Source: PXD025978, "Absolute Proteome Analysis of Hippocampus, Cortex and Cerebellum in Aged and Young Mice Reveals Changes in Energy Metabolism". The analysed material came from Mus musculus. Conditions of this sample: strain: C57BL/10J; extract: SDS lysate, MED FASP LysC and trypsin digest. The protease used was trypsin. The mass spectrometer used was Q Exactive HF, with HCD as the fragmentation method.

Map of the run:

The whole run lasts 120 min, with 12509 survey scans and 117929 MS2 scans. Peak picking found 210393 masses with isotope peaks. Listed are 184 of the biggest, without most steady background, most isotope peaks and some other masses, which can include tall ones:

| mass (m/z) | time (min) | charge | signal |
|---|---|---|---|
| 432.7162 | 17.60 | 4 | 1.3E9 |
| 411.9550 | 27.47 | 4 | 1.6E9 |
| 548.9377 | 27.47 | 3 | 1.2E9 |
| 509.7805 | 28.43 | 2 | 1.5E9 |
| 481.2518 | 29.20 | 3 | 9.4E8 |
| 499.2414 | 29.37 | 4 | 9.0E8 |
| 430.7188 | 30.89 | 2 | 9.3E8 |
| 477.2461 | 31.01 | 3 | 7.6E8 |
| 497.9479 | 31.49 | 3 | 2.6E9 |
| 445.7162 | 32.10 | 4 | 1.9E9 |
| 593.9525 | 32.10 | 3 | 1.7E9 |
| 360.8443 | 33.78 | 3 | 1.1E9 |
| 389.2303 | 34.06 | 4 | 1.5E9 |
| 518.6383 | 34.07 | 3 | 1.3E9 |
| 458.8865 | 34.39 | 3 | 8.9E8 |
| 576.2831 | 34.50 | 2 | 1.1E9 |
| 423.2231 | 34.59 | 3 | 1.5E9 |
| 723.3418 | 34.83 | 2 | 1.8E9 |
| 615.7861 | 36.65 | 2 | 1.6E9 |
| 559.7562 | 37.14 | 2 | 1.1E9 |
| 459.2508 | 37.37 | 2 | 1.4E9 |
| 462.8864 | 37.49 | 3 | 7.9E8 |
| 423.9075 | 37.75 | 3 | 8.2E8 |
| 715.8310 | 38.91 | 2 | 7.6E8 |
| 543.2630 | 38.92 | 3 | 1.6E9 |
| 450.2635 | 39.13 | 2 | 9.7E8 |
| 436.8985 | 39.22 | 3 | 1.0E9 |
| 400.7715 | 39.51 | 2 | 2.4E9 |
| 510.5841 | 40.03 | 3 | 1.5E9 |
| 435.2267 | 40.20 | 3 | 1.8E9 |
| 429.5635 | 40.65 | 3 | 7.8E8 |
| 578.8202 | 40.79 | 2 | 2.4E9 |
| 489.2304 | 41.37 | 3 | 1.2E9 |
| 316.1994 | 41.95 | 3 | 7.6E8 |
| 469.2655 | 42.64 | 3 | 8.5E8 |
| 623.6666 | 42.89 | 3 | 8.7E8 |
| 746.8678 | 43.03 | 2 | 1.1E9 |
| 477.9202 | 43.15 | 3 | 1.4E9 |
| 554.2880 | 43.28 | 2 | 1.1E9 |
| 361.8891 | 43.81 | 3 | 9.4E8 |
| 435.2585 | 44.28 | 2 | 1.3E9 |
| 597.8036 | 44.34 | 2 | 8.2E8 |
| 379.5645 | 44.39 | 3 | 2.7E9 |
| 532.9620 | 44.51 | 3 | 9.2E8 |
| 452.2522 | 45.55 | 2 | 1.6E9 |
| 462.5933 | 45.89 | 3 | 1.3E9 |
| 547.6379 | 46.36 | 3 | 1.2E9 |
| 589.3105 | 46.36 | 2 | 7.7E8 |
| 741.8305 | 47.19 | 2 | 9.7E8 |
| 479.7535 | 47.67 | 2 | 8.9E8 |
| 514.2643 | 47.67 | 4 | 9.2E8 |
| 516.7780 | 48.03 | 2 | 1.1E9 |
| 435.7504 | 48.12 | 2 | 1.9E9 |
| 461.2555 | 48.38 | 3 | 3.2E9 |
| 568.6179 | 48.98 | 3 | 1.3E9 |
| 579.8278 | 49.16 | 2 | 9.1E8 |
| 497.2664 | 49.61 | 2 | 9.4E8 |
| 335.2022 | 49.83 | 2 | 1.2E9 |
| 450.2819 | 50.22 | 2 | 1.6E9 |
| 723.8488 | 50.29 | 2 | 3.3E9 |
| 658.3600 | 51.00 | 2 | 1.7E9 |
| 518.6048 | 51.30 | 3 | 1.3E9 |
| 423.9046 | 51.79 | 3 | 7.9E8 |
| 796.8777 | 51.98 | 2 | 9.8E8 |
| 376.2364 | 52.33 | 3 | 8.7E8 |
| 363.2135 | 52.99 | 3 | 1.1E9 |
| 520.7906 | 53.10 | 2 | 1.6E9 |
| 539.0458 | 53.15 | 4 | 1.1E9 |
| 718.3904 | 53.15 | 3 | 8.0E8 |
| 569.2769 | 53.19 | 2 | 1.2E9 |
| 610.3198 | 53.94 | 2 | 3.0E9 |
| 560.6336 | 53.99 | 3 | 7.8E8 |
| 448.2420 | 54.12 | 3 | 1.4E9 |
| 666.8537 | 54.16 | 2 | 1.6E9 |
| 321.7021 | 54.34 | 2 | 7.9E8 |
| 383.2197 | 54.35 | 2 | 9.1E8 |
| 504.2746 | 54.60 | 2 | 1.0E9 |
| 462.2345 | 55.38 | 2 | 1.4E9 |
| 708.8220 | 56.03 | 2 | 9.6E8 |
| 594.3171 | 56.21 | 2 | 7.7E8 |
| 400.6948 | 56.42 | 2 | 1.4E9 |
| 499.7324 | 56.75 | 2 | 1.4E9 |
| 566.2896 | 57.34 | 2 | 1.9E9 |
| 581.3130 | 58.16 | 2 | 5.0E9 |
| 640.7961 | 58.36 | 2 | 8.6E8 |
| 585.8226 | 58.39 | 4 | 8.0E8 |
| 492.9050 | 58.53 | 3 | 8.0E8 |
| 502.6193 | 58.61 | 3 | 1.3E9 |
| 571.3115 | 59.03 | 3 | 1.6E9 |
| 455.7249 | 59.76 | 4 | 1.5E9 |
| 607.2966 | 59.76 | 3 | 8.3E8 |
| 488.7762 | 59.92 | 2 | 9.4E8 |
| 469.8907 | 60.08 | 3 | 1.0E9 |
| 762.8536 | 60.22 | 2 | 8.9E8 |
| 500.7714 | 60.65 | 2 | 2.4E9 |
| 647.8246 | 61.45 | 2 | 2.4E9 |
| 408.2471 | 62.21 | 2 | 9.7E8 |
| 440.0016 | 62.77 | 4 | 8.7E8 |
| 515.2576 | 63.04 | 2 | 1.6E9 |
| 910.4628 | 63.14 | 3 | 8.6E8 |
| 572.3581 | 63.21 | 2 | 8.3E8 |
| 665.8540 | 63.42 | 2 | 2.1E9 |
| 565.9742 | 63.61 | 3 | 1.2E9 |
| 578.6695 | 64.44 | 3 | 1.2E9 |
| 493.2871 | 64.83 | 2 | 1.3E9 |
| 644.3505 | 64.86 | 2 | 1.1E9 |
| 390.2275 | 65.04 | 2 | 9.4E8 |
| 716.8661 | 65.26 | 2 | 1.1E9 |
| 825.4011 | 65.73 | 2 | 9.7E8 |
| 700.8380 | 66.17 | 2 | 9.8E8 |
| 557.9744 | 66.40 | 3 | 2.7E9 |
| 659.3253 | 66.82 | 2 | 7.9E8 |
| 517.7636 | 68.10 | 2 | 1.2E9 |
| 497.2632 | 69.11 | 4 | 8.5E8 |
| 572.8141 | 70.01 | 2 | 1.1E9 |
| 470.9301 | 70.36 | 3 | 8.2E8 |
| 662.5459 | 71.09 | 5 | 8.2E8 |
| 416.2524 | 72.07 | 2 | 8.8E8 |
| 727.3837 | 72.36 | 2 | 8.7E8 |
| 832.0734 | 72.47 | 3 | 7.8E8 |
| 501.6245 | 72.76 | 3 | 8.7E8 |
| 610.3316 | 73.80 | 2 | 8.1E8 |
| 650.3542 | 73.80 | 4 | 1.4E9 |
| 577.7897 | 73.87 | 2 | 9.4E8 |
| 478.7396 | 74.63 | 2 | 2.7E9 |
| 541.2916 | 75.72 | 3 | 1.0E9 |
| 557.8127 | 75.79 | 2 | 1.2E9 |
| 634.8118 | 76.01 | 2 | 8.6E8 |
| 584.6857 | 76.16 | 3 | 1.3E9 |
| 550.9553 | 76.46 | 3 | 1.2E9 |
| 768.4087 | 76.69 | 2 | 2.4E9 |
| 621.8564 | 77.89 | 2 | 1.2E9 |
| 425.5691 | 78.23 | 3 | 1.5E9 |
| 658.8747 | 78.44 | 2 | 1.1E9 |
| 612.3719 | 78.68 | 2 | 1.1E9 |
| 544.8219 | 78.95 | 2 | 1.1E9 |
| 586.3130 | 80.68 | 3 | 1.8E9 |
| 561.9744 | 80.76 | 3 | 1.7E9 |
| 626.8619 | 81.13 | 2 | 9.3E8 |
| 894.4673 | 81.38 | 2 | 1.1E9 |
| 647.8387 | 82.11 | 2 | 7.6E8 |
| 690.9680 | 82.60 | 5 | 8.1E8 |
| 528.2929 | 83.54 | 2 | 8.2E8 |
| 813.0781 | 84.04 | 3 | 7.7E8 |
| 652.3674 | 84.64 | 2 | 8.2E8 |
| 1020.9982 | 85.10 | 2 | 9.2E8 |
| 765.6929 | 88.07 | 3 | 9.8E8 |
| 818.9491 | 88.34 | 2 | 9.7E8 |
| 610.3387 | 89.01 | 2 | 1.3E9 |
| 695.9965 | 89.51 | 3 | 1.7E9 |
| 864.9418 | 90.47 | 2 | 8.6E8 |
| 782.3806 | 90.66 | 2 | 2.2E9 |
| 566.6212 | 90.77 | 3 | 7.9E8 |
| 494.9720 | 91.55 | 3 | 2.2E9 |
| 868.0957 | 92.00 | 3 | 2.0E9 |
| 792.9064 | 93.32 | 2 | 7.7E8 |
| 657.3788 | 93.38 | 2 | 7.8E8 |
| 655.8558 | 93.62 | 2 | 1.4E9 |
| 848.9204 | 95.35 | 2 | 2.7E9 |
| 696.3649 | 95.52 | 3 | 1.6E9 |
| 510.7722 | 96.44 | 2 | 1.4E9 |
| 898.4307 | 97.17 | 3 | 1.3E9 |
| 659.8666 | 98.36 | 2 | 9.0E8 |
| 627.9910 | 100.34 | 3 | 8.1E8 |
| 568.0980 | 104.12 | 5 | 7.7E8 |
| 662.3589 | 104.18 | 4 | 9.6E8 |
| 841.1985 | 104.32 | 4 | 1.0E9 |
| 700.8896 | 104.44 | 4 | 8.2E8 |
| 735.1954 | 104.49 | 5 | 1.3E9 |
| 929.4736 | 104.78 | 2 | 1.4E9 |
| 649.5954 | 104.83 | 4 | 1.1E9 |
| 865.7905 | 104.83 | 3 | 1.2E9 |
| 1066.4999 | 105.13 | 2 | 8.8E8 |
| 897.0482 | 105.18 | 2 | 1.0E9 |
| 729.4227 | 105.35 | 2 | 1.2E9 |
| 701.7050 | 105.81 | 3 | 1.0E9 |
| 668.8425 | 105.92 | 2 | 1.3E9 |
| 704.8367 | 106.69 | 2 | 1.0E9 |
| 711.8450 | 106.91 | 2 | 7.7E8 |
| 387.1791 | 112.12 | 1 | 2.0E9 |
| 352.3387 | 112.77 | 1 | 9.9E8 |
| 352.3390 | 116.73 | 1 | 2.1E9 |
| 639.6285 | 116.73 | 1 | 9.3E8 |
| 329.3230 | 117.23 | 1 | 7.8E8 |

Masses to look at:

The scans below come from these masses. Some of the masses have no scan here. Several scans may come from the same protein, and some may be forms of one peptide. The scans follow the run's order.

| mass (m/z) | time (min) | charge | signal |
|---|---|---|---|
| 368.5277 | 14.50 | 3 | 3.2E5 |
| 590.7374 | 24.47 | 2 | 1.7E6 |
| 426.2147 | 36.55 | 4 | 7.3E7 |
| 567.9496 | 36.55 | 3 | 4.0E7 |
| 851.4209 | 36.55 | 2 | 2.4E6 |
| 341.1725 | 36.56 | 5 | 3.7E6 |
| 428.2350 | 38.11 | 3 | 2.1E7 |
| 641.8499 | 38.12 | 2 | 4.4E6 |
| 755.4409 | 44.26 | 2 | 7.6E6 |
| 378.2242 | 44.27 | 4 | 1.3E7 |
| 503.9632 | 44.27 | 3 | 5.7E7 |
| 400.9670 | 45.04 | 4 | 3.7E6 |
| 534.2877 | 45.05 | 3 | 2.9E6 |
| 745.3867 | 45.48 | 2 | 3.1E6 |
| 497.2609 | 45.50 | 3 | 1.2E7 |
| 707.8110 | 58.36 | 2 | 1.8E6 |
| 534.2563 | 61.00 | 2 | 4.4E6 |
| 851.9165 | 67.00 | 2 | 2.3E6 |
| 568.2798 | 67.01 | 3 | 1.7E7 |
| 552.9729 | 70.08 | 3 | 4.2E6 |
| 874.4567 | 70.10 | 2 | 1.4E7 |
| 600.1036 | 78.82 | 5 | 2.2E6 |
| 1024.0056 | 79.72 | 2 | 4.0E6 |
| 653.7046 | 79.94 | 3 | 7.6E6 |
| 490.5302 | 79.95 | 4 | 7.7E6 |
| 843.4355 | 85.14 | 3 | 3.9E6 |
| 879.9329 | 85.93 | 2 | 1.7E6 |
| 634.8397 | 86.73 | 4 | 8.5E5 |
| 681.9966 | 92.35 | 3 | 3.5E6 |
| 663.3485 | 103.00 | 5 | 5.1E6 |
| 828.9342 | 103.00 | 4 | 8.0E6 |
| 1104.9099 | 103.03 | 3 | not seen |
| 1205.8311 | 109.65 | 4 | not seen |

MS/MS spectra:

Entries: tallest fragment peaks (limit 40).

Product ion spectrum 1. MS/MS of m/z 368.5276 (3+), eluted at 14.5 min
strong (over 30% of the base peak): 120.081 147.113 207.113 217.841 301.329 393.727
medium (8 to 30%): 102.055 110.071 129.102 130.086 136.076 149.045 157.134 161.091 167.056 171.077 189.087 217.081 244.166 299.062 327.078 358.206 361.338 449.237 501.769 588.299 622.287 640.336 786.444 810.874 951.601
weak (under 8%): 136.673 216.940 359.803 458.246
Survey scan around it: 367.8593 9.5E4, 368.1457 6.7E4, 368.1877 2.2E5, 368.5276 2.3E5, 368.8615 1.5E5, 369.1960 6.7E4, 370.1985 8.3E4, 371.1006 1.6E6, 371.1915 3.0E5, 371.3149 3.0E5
Candidate: TSEPSREGLK
Match confidence: fairly high, 90%
Fragment annotation: y1 at 147.113; y7 at 786.444; y7++ at 393.727; y8++ at 458.246; y9++ at 501.769; b2 at 189.087; y1-H2O at 129.102; y1-NH3 at 130.086; y8-H2O++ at 449.237; b2-H2O at 171.077; a2 at 161.091; int(PSREGL) at 640.336; immonium E at 102.055

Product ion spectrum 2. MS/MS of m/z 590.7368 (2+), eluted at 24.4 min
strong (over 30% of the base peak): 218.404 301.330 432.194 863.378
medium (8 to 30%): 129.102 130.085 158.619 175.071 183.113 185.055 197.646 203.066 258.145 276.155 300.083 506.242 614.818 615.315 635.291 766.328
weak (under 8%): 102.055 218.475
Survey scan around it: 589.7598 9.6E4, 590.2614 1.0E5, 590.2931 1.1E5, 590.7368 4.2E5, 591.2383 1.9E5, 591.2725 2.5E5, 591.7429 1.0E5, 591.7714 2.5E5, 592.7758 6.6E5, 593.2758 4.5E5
Candidate: DSDPMETEEK
Match confidence: high, 99%
Fragment annotation: y2 at 276.155; y4 at 506.242; y5 at 635.291; y6 at 766.328; y7 at 863.378; y7++ at 432.194; b2 at 203.066; y1-H2O at 129.102; y1-NH3 at 130.085; y2-H2O at 258.145; b2-H2O at 185.055; b3-H2O at 300.083; a2 at 175.071; immonium E at 102.055

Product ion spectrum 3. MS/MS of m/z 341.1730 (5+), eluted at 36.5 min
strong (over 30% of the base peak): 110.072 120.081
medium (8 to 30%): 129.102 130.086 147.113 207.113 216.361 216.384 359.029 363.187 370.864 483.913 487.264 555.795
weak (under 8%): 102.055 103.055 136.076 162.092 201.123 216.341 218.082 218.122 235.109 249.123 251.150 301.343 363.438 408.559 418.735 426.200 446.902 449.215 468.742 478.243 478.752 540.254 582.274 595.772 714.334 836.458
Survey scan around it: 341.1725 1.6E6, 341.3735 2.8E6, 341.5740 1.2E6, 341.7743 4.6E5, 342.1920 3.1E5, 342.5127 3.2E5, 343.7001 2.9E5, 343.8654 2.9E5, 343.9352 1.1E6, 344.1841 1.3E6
Candidate: SFEDIHHYREQIK
Match confidence: high, 99%
Fragment annotation: y1 at 147.113; y6 at 836.458; y6++ at 418.735; y7++ at 487.264; y8++ at 555.795; y8+++ at 370.864; y9+++ at 408.559; y10+++ at 446.902; b2 at 235.109; y1-H2O at 129.102; y1-NH3 at 130.086; y7-NH3++ at 478.752; a2 at 207.113; int(IH) at 251.150; int(YRE) at 449.215; immonium E at 102.055; immonium H at 110.072; immonium F at 120.081; immonium Y at 136.076

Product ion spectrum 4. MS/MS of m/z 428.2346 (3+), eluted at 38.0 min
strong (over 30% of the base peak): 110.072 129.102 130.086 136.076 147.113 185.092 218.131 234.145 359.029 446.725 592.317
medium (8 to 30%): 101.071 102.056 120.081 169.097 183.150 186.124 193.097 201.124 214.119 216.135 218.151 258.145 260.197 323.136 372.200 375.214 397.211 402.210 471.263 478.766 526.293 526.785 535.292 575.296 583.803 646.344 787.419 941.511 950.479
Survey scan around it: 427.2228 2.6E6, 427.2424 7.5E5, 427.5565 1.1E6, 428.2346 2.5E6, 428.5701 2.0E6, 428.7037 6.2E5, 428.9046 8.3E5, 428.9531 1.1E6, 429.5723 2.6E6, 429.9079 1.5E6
Candidate: VNQFRQLYSK
Match confidence: high, 99%
Fragment annotation: y1 at 147.113; y2 at 234.145; y3 at 397.211; y7 at 941.511; y7++ at 471.263; y8++ at 535.292; y9++ at 592.317; b2 at 214.119; y1-H2O at 129.102; y1-NH3 at 130.086; y2-H2O at 216.135; y8-H2O++ at 526.293; y8-NH3++ at 526.785; y9-NH3++ at 583.803; a2 at 186.124; immonium Q at 101.071; immonium F at 120.081; immonium Y at 136.076

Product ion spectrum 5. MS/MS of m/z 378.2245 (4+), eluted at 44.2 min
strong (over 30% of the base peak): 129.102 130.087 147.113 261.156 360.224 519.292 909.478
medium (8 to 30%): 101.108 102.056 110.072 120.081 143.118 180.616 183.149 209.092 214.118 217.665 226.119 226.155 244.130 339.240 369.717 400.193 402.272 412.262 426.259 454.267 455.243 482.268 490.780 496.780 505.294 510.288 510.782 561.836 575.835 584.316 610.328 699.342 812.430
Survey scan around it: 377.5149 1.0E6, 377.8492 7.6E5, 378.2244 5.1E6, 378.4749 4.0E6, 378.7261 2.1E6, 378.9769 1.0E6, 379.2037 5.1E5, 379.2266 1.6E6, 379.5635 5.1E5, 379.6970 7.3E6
Candidate: KPIDQRLEGIVNK
Match confidence: high, 99%
Fragment annotation: y1 at 147.113; y2 at 261.156; y3 at 360.224; y3++ at 180.616; b2 at 226.155; b3 at 339.240; b4 at 454.267; b6++ at 369.717; b7++ at 426.259; b8++ at 490.780; b9++ at 519.292; b10++ at 575.835; y1-H2O at 129.102; y1-NH3 at 130.087; y2-NH3 at 244.130; b8-NH3++ at 482.268; b9-H2O++ at 510.288; b9-NH3++ at 510.782; a1 at 101.108; int(VN) at 214.118; int(DQR) at 400.193; int(PIDQR) at 610.328; immonium E at 102.056

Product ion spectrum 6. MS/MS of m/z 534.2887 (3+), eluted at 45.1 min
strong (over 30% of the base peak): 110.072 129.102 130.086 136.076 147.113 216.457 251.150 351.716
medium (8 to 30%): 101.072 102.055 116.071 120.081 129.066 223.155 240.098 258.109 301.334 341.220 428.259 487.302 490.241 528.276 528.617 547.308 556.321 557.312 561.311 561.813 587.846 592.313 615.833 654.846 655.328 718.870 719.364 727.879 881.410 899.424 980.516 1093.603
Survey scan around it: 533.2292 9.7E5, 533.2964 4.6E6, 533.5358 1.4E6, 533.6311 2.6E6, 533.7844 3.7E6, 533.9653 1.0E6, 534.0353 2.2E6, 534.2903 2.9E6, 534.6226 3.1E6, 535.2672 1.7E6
Candidate: EQLHLYDTRGLQK
Match confidence: high, 99%
Fragment annotation: y1 at 147.113; y6++ at 351.716; y8 at 980.516; y9 at 1093.603; y9++ at 547.308; y10++ at 615.833; b2 at 258.109; b7 at 899.424; b12++ at 727.879; y1-H2O at 129.102; y1-NH3 at 130.086; b2-H2O at 240.098; b4-H2O at 490.241; b7-H2O at 881.410; b11-NH3++ at 655.328; b12-H2O++ at 718.870; b12-NH3++ at 719.364; a1 at 102.055; int(LH-CO) at 223.155; int(LH) at 251.150; int(TRGL) at 428.259; immonium Q at 101.072; immonium H at 110.072; immonium Y at 136.076

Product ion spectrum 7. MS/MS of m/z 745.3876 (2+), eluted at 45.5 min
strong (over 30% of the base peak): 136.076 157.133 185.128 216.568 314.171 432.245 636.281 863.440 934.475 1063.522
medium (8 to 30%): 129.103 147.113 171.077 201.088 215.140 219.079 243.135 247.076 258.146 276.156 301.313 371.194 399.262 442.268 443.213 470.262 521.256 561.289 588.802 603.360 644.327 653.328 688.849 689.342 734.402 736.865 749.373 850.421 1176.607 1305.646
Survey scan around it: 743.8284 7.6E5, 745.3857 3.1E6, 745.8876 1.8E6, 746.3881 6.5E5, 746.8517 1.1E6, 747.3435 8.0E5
Candidate: IAEIEAEMARTQK
Match confidence: high, 99%
Fragment annotation: y1 at 147.113; y5 at 603.360; y6 at 734.402; y7 at 863.440; y8 at 934.475; y9 at 1063.522; y10 at 1176.607; y10++ at 588.802; y11 at 1305.646; y11++ at 653.328; y12++ at 688.849; b2 at 185.128; b3 at 314.171; y1-H2O at 129.103; y2-NH3 at 258.146; y11-H2O++ at 644.327; a2 at 157.133; int(AE) at 201.088; int(EI-CO) at 215.140; int(EI) at 243.135; int(AEIE) at 443.213

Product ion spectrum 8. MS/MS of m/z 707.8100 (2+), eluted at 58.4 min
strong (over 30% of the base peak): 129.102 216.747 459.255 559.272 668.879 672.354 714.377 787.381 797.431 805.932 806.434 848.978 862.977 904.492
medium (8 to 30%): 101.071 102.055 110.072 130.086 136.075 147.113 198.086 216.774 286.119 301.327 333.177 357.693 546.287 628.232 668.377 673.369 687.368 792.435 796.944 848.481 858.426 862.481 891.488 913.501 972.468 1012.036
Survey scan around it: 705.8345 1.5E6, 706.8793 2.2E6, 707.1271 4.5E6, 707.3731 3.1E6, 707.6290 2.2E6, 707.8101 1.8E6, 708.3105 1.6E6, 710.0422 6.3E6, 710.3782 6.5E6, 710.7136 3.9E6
Candidate: (-17.03)-QCVENADLPEGEK
Match confidence: high, 99%
Fragment annotation: y1 at 147.113; y3 at 333.177; y5 at 559.272; y6 at 672.354; y7 at 787.381; y8 at 858.426; y9 at 972.468; b6 at 628.232; y1-H2O at 129.102; y1-NH3 at 130.086; a3 at 286.119; immonium Q at 101.071; immonium E at 102.055

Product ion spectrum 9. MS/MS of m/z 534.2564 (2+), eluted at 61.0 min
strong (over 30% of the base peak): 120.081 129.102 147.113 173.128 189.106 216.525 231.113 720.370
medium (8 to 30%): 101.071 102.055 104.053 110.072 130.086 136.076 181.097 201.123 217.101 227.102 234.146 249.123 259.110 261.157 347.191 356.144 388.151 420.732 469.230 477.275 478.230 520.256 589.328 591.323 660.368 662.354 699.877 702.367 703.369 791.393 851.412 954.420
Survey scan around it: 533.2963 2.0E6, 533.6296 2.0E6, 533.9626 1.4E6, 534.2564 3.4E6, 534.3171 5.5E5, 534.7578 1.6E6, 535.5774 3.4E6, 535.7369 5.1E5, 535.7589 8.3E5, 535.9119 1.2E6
Candidate: LCMSLMQNK
Match confidence: fairly high, 95%
Fragment annotation: y1 at 147.113; y2 at 261.157; y4 at 520.256; y6 at 720.370; y7 at 851.412; y8 at 954.420; b2 at 217.101; y1-H2O at 129.102; y1-NH3 at 130.086; y6-H2O at 702.367; a2 at 189.106; immonium Q at 101.071; immonium M at 104.053

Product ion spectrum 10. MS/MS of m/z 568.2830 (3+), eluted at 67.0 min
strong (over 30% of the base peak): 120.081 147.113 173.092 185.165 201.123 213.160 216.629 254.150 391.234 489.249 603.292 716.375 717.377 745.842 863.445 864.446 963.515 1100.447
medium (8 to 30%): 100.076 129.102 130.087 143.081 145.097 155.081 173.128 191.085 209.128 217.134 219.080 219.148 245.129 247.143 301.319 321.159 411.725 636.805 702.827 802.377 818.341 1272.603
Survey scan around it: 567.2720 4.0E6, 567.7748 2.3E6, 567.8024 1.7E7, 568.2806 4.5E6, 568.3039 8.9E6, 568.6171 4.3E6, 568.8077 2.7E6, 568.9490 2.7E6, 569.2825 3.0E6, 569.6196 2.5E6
Candidate: VLSMTETCRYQPFK
Match confidence: fairly high, 90%
Fragment annotation: y1 at 147.113; y3 at 391.234; y10 at 1272.603; y10++ at 636.805; y12++ at 745.842; y13++ at 802.377; b2 at 213.160; y1-H2O at 129.102; y1-NH3 at 130.087; a2 at 185.165; immonium F at 120.081

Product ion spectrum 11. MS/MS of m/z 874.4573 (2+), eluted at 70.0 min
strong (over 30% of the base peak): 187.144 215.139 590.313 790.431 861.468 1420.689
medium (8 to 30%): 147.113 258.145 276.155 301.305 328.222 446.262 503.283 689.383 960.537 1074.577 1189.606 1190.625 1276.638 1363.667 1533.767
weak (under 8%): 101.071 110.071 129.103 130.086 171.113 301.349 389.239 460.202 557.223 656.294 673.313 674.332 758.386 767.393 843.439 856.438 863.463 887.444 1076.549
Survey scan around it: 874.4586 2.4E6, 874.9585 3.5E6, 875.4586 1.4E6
Candidate: TLLGSSDNVATVSNIEK
Match confidence: high, 99%
Fragment annotation: y1 at 147.113; y2 at 276.155; y3 at 389.239; y4 at 503.283; y5 at 590.313; y6 at 689.383; y7 at 790.431; y8 at 861.468; y9 at 960.537; y10 at 1074.577; y11 at 1189.606; y12 at 1276.638; y13 at 1363.667; y14 at 1420.689; y15 at 1533.767; y15++ at 767.393; b2 at 215.139; b3 at 328.222; b7 at 674.332; b9 at 887.444; y1-H2O at 129.103; y1-NH3 at 130.086; y2-H2O at 258.145; y15-H2O++ at 758.386; a2 at 187.144; int(LG) at 171.113

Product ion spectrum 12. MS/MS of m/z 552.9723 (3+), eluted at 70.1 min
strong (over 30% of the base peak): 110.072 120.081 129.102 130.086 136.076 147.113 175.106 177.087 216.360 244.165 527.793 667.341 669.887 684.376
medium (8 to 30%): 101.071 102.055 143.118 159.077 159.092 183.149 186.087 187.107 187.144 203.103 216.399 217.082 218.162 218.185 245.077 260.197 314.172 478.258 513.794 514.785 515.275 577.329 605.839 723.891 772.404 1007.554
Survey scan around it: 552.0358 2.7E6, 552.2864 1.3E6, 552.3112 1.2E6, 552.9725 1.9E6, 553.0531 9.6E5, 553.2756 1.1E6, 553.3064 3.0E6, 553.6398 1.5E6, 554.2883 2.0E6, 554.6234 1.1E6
Candidate: unidentified

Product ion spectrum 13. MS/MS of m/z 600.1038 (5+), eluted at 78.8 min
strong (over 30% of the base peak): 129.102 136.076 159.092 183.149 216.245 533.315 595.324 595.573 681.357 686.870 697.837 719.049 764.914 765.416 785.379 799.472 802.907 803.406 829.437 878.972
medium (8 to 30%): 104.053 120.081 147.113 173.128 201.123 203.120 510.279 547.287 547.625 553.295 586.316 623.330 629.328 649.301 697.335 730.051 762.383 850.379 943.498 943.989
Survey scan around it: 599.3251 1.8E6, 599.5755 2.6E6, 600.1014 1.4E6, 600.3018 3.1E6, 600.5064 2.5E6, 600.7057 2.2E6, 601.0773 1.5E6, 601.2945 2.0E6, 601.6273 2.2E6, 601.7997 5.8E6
Candidate: YPGDHELLWEVEGVGHWHQRVPVTR
Match confidence: low, 60%
Fragment annotation: y11++ at 686.870; y13++ at 764.914; y13+++ at 510.279; y14++ at 829.437; y14+++ at 553.295; y15++ at 878.972; y15+++ at 586.316; y16++ at 943.498; y16+++ at 629.328; immonium Y at 136.076; immonium W at 159.092; y13++ M+1 at 765.416

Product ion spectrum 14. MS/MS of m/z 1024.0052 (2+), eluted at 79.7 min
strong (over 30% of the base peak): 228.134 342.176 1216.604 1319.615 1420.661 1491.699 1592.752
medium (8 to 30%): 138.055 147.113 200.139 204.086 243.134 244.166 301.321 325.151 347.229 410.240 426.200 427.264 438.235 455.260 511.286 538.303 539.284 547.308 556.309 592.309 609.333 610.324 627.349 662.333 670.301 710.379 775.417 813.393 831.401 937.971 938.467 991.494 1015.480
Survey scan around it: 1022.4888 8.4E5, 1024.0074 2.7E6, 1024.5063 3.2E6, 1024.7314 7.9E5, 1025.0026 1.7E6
Candidate: GGINLTATCPQSELDAETVK
Match confidence: high, 99%
Fragment annotation: y1 at 147.113; y3 at 347.229; y5 at 547.308; y6 at 662.333; y7 at 775.417; y9 at 991.494; y11 at 1216.604; y12 at 1319.615; y13 at 1420.661; y14 at 1491.699; y15 at 1592.752; b3 at 228.134; b4 at 342.176; b5 at 455.260; b6 at 556.309; b7 at 627.349; b9 at 831.401; b4-NH3 at 325.151; b5-NH3 at 438.235; b6-H2O at 538.303; b6-NH3 at 539.284; b7-H2O at 609.333; b7-NH3 at 610.324; b8-H2O at 710.379; b9-H2O at 813.393; a3 at 200.139; a5 at 427.264; int(EL) at 243.134; int(PQSELD) at 670.301

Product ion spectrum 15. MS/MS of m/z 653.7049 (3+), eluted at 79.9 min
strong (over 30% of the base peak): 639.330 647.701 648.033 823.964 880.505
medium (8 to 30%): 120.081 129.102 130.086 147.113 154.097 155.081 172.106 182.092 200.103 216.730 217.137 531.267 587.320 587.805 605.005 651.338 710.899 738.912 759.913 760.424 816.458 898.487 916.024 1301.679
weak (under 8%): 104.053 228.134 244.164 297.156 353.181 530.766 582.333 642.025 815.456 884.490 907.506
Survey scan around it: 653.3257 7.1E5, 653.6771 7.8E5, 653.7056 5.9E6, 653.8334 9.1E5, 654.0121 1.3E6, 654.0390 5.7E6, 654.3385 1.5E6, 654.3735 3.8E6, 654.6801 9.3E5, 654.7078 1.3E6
Candidate: QAIGIALETRRLDVFEK
Match confidence: fairly high, 90%
Fragment annotation: y1 at 147.113; y9++ at 582.333; y12++ at 738.912; y14++ at 823.964; y15++ at 880.505; y16++ at 916.024; b2 at 200.103; y1-H2O at 129.102; y1-NH3 at 130.086; y14-NH3++ at 815.456; y16-NH3++ at 907.506; b2-H2O at 182.092; b4-NH3 at 353.181; b13-NH3++ at 710.899; b16-NH3++ at 898.487; a2 at 172.106; prec-H2O+++ at 647.701; prec-NH3+++ at 648.033; immonium F at 120.081

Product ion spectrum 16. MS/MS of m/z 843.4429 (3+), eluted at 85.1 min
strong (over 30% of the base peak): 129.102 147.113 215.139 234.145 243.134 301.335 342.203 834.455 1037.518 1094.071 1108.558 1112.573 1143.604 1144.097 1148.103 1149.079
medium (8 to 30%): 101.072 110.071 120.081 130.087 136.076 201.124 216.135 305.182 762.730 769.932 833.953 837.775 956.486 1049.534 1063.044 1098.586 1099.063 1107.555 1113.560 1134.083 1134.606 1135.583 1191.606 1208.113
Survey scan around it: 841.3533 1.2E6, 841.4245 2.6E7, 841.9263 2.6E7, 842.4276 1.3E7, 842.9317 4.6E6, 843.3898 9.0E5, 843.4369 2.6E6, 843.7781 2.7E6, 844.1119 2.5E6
Candidate: IEVLYEDEGFRSRQFAALVASK
Match confidence: fairly high, 90%
Fragment annotation: y1 at 147.113; y2 at 234.145; y3 at 305.182; y15++ at 833.953; y18++ at 1037.518; y19++ at 1094.071; y20++ at 1143.604; y20+++ at 762.730; y21++ at 1208.113; b2 at 243.134; b3 at 342.203; b18++ at 1063.044; b19++ at 1112.573; b20++ at 1148.103; b21++ at 1191.606; y1-H2O at 129.102; y1-NH3 at 130.087; y2-H2O at 216.135; y20-H2O++ at 1134.606; a2 at 215.139; prec-NH3+++ at 837.775; immonium Q at 101.072; immonium F at 120.081; immonium Y at 136.076; y15++ M+1 at 834.455; y20++ M+1 at 1144.097

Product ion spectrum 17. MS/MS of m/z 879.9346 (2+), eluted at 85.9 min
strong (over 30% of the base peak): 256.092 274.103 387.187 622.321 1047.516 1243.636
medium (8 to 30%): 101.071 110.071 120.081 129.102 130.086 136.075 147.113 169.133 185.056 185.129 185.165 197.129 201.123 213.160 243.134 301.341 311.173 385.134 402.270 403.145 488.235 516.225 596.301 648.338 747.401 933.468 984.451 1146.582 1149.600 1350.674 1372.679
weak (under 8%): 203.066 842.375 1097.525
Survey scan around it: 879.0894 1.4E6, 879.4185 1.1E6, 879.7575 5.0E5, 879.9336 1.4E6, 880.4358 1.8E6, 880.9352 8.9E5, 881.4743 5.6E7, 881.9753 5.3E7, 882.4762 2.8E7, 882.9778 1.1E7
Candidate: DSALEPVNGEVMDAALK
Match confidence: high, 99%
Fragment annotation: y1 at 147.113; y4 at 402.270; y6 at 648.338; y7 at 747.401; y9 at 933.468; y10 at 1047.516; y11 at 1146.582; y12 at 1243.636; y12++ at 622.321; y13 at 1372.679; b2 at 203.066; b3 at 274.103; b4 at 387.187; b5 at 516.225; y1-H2O at 129.102; y1-NH3 at 130.086; b2-H2O at 185.056; b3-H2O at 256.092; a5 at 488.235; int(PV-CO) at 169.133; int(AL) at 185.129; int(PV) at 197.129; int(LE) at 243.134; int(PVN) at 311.173; int(PVNGEV) at 596.301

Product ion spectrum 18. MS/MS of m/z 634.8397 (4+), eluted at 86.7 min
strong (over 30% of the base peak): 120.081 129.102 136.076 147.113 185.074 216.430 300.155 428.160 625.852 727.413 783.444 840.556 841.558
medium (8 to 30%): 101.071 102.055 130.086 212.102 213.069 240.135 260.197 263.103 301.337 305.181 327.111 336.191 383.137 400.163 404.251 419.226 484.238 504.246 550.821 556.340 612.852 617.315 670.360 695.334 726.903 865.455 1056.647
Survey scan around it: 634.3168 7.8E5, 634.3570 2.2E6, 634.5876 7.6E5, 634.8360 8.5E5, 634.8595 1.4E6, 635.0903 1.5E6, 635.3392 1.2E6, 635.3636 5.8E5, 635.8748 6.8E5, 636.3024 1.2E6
Candidate: KEPEPNFQLLDNPARVMPAQLK selected as M+1
Match confidence: fairly high, 90%
Fragment annotation: y1 at 147.113; y2 at 260.197; y5 at 556.340; y11++ at 612.852; y12++ at 670.360; y13++ at 726.903; y14++ at 783.444; b4 at 484.238; b6 at 695.334; y1-H2O at 129.102; y1-NH3 at 130.086; b2-H2O at 240.135; immonium Q at 101.071; immonium E at 102.055; immonium F at 120.081

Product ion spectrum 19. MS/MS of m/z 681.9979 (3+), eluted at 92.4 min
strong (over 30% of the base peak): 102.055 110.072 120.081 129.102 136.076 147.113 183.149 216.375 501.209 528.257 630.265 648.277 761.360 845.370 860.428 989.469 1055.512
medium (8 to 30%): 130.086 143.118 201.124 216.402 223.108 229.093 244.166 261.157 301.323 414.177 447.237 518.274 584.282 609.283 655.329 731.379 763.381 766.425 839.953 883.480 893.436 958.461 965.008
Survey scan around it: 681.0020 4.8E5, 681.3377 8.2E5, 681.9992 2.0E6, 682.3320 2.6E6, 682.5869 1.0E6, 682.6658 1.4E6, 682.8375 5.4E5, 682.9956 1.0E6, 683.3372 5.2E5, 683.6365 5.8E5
Candidate: (+42.01)-AYHSFLVEPISCHAWNK
Match confidence: high, 99%
Fragment annotation: y1 at 147.113; y2 at 261.157; y3 at 447.237; y4 at 518.274; y5 at 655.329; y7 at 845.370; y8 at 958.461; y9 at 1055.512; y9++ at 528.257; b3 at 414.177; b4 at 501.209; b5 at 648.277; b6 at 761.360; b7 at 860.428; b8 at 989.469; y1-H2O at 129.102; y1-NH3 at 130.086; y13-H2O++ at 763.381; b5-H2O at 630.265; int(IS) at 201.124; int(PISCHA) at 609.283; immonium E at 102.055; immonium H at 110.072; immonium F at 120.081; immonium Y at 136.076

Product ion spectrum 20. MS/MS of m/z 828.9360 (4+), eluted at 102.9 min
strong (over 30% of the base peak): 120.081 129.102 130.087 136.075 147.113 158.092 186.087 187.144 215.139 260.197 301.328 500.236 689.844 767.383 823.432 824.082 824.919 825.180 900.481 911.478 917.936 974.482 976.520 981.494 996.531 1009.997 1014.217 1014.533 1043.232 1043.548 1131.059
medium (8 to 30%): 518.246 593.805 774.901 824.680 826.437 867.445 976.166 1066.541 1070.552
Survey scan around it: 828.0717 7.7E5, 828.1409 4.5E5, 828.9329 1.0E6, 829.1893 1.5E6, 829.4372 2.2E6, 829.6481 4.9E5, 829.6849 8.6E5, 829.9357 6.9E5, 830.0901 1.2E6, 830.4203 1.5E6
Candidate: NASNDIVRHGGSLGLGLAAMGTARQDVYDLLK
Match confidence: fairly high, 90%
Fragment annotation: y1 at 147.113; y2 at 260.197; y3++ at 187.144; y17++ at 911.478; y19++ at 996.531; b2 at 186.087; b14++ at 689.844; b16++ at 774.901; y1-H2O at 129.102; y1-NH3 at 130.087; a2 at 158.092; prec-NH3++++ at 824.680; immonium Y at 136.075

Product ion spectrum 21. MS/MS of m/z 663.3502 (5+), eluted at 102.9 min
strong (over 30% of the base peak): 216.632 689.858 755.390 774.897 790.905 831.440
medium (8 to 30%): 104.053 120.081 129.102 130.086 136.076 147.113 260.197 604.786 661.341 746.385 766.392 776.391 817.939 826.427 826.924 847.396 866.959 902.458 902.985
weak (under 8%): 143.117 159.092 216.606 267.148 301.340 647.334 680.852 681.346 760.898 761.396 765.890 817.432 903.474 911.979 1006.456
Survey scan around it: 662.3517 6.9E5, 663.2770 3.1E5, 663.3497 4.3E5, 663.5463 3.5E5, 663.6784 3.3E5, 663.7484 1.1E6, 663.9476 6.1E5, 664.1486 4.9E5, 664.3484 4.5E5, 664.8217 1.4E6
The same neutral mass as scan 20, in a different charge state and at about the same time. The peaks in common include scan 20's b16++, y1 and y2.
Candidate: NASNDIVRHGGSLGLGLAAMGTARQDVYDLLK
Match confidence: fairly high, 90%
Fragment annotation: y1 at 147.113; y2 at 260.197; y13++ at 755.390; y14++ at 790.905; y15++ at 826.427; b12++ at 604.786; b15++ at 746.385; b16++ at 774.897; b17++ at 831.440; b18++ at 866.959; y1-H2O at 129.102; y1-NH3 at 130.086; b16-H2O++ at 765.890; immonium M at 104.053; immonium Y at 136.076; y15++ M+1 at 826.924

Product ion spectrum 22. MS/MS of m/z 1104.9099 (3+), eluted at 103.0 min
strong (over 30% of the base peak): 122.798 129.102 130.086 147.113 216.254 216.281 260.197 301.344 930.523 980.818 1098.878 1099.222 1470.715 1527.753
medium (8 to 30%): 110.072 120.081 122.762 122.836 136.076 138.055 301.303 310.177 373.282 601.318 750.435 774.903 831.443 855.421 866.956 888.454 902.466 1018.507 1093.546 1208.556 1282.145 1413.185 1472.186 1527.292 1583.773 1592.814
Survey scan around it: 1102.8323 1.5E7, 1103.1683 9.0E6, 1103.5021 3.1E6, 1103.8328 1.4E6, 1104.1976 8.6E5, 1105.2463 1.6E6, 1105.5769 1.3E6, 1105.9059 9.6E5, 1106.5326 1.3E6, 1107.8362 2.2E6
The same neutral mass as scan 21, at another charge and at about the same time. The peaks in common include scan 21's b16++, b17++, b18++, y1 and y2.
Candidate: NASNDIVRHGGSLGLGLAAMGTARQDVYDLLK
Match confidence: fairly high, 90%
Fragment annotation: y1 at 147.113; y2 at 260.197; y3 at 373.282; y6 at 750.435; b12 at 1208.556; b16++ at 774.903; b17++ at 831.443; b18++ at 866.956; b19++ at 902.466; b26++ at 1282.145; b28++ at 1413.185; b29++ at 1470.715; b30++ at 1527.292; y1-H2O at 129.102; y1-NH3 at 130.086; prec-NH3+++ at 1099.222; immonium H at 110.072; immonium Y at 136.076

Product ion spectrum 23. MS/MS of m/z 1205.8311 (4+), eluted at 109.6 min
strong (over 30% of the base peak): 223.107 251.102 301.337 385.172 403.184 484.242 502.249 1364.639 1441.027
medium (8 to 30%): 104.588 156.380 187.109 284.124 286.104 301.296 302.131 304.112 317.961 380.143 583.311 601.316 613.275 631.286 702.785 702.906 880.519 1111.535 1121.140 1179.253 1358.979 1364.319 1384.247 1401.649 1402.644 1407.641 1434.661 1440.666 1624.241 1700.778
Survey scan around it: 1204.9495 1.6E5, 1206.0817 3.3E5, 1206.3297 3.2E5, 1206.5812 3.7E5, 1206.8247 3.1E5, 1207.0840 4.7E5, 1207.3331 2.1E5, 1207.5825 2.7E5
Candidate: no peptide assigned

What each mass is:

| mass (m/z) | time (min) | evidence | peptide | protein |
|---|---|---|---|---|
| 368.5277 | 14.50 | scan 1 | TSEPSREGLK | Fam169a |
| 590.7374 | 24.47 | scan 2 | DSDPMETEEK | Psmd1 |
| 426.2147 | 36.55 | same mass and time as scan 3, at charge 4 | SFEDIHHYREQIK | Kras |
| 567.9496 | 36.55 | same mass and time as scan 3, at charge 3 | SFEDIHHYREQIK | Kras |
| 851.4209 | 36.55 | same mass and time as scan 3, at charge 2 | SFEDIHHYREQIK | Kras |
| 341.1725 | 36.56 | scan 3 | SFEDIHHYREQIK | Kras |
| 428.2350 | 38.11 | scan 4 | VNQFRQLYSK | Psmd1 |
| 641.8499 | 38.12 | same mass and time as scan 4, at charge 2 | VNQFRQLYSK | Psmd1 |
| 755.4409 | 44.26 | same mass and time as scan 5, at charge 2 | KPIDQRLEGIVNK | Psmd1 |
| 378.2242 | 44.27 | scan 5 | KPIDQRLEGIVNK | Psmd1 |
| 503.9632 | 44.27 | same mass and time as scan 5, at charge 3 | KPIDQRLEGIVNK | Psmd1 |
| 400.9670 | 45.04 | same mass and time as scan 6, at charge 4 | EQLHLYDTRGLQK | Nkiras1 |
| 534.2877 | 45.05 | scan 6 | EQLHLYDTRGLQK | Nkiras1 |
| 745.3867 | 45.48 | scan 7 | IAEIEAEMARTQK | Drg1 |
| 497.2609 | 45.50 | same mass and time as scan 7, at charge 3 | IAEIEAEMARTQK | Drg1 |
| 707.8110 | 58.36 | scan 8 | (-17.03)-QCVENADLPEGEK | Psmd1 |
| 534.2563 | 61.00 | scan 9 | LCMSLMQNK | Psmd1 |
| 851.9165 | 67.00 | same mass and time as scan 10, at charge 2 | VLSMTETCRYQPFK | Psmd1 |
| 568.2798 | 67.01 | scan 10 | VLSMTETCRYQPFK | Psmd1 |
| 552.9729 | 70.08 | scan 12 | unlabelled | - |
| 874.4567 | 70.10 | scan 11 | TLLGSSDNVATVSNIEK | Fam169a |
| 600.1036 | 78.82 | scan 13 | YPGDHELLWEVEGVGHWHQRVPVTR (uncertain) | Fam169a, if the peptide is right |
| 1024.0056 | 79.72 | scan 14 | GGINLTATCPQSELDAETVK | Drg1 |
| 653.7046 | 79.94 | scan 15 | QAIGIALETRRLDVFEK | Psmd1 |
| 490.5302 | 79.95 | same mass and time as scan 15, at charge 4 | QAIGIALETRRLDVFEK | Psmd1 |
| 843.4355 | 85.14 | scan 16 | IEVLYEDEGFRSRQFAALVASK | Psmd1 |
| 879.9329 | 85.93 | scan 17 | DSALEPVNGEVMDAALK | Fam169a |
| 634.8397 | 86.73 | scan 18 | KEPEPNFQLLDNPARVMPAQLK selected as M+1 | Psmd1 |
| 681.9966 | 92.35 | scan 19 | (+42.01)-AYHSFLVEPISCHAWNK | Arpc1b |
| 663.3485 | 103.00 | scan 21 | NASNDIVRHGGSLGLGLAAMGTARQDVYDLLK | Psmd1 |
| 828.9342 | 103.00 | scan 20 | NASNDIVRHGGSLGLGLAAMGTARQDVYDLLK | Psmd1 |
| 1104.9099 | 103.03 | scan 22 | NASNDIVRHGGSLGLGLAAMGTARQDVYDLLK | Psmd1 |
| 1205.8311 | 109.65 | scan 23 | unlabelled | - |

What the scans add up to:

- Scans 1, 11 and 17: 3 peptides of Soluble lamin-associated protein of 75 kDa (Fam169a, Q5XG69). These scans cover residues 96-105, 419-435 and 519-535 of its 665 residues. Scan 13 may belong here too.
- Scans 2, 4, 5, 8, 9, 10, 15, 16, 18, 20, 21 and 22: 10 peptides of 26S proteasome non-ATPase regulatory subunit 1 (Psmd1, Q3TXS7). These scans cover residues 45-66, 111-136, 149-165, 183-191, 293-302, 467-498, 706-715 and 869-904 of its 953 residues.
- Scans 7 and 14: 2 peptides of Developmentally-regulated GTP-binding protein 1 (Drg1, P32233). These scans cover residues 8-20 and 187-206 of its 367 residues.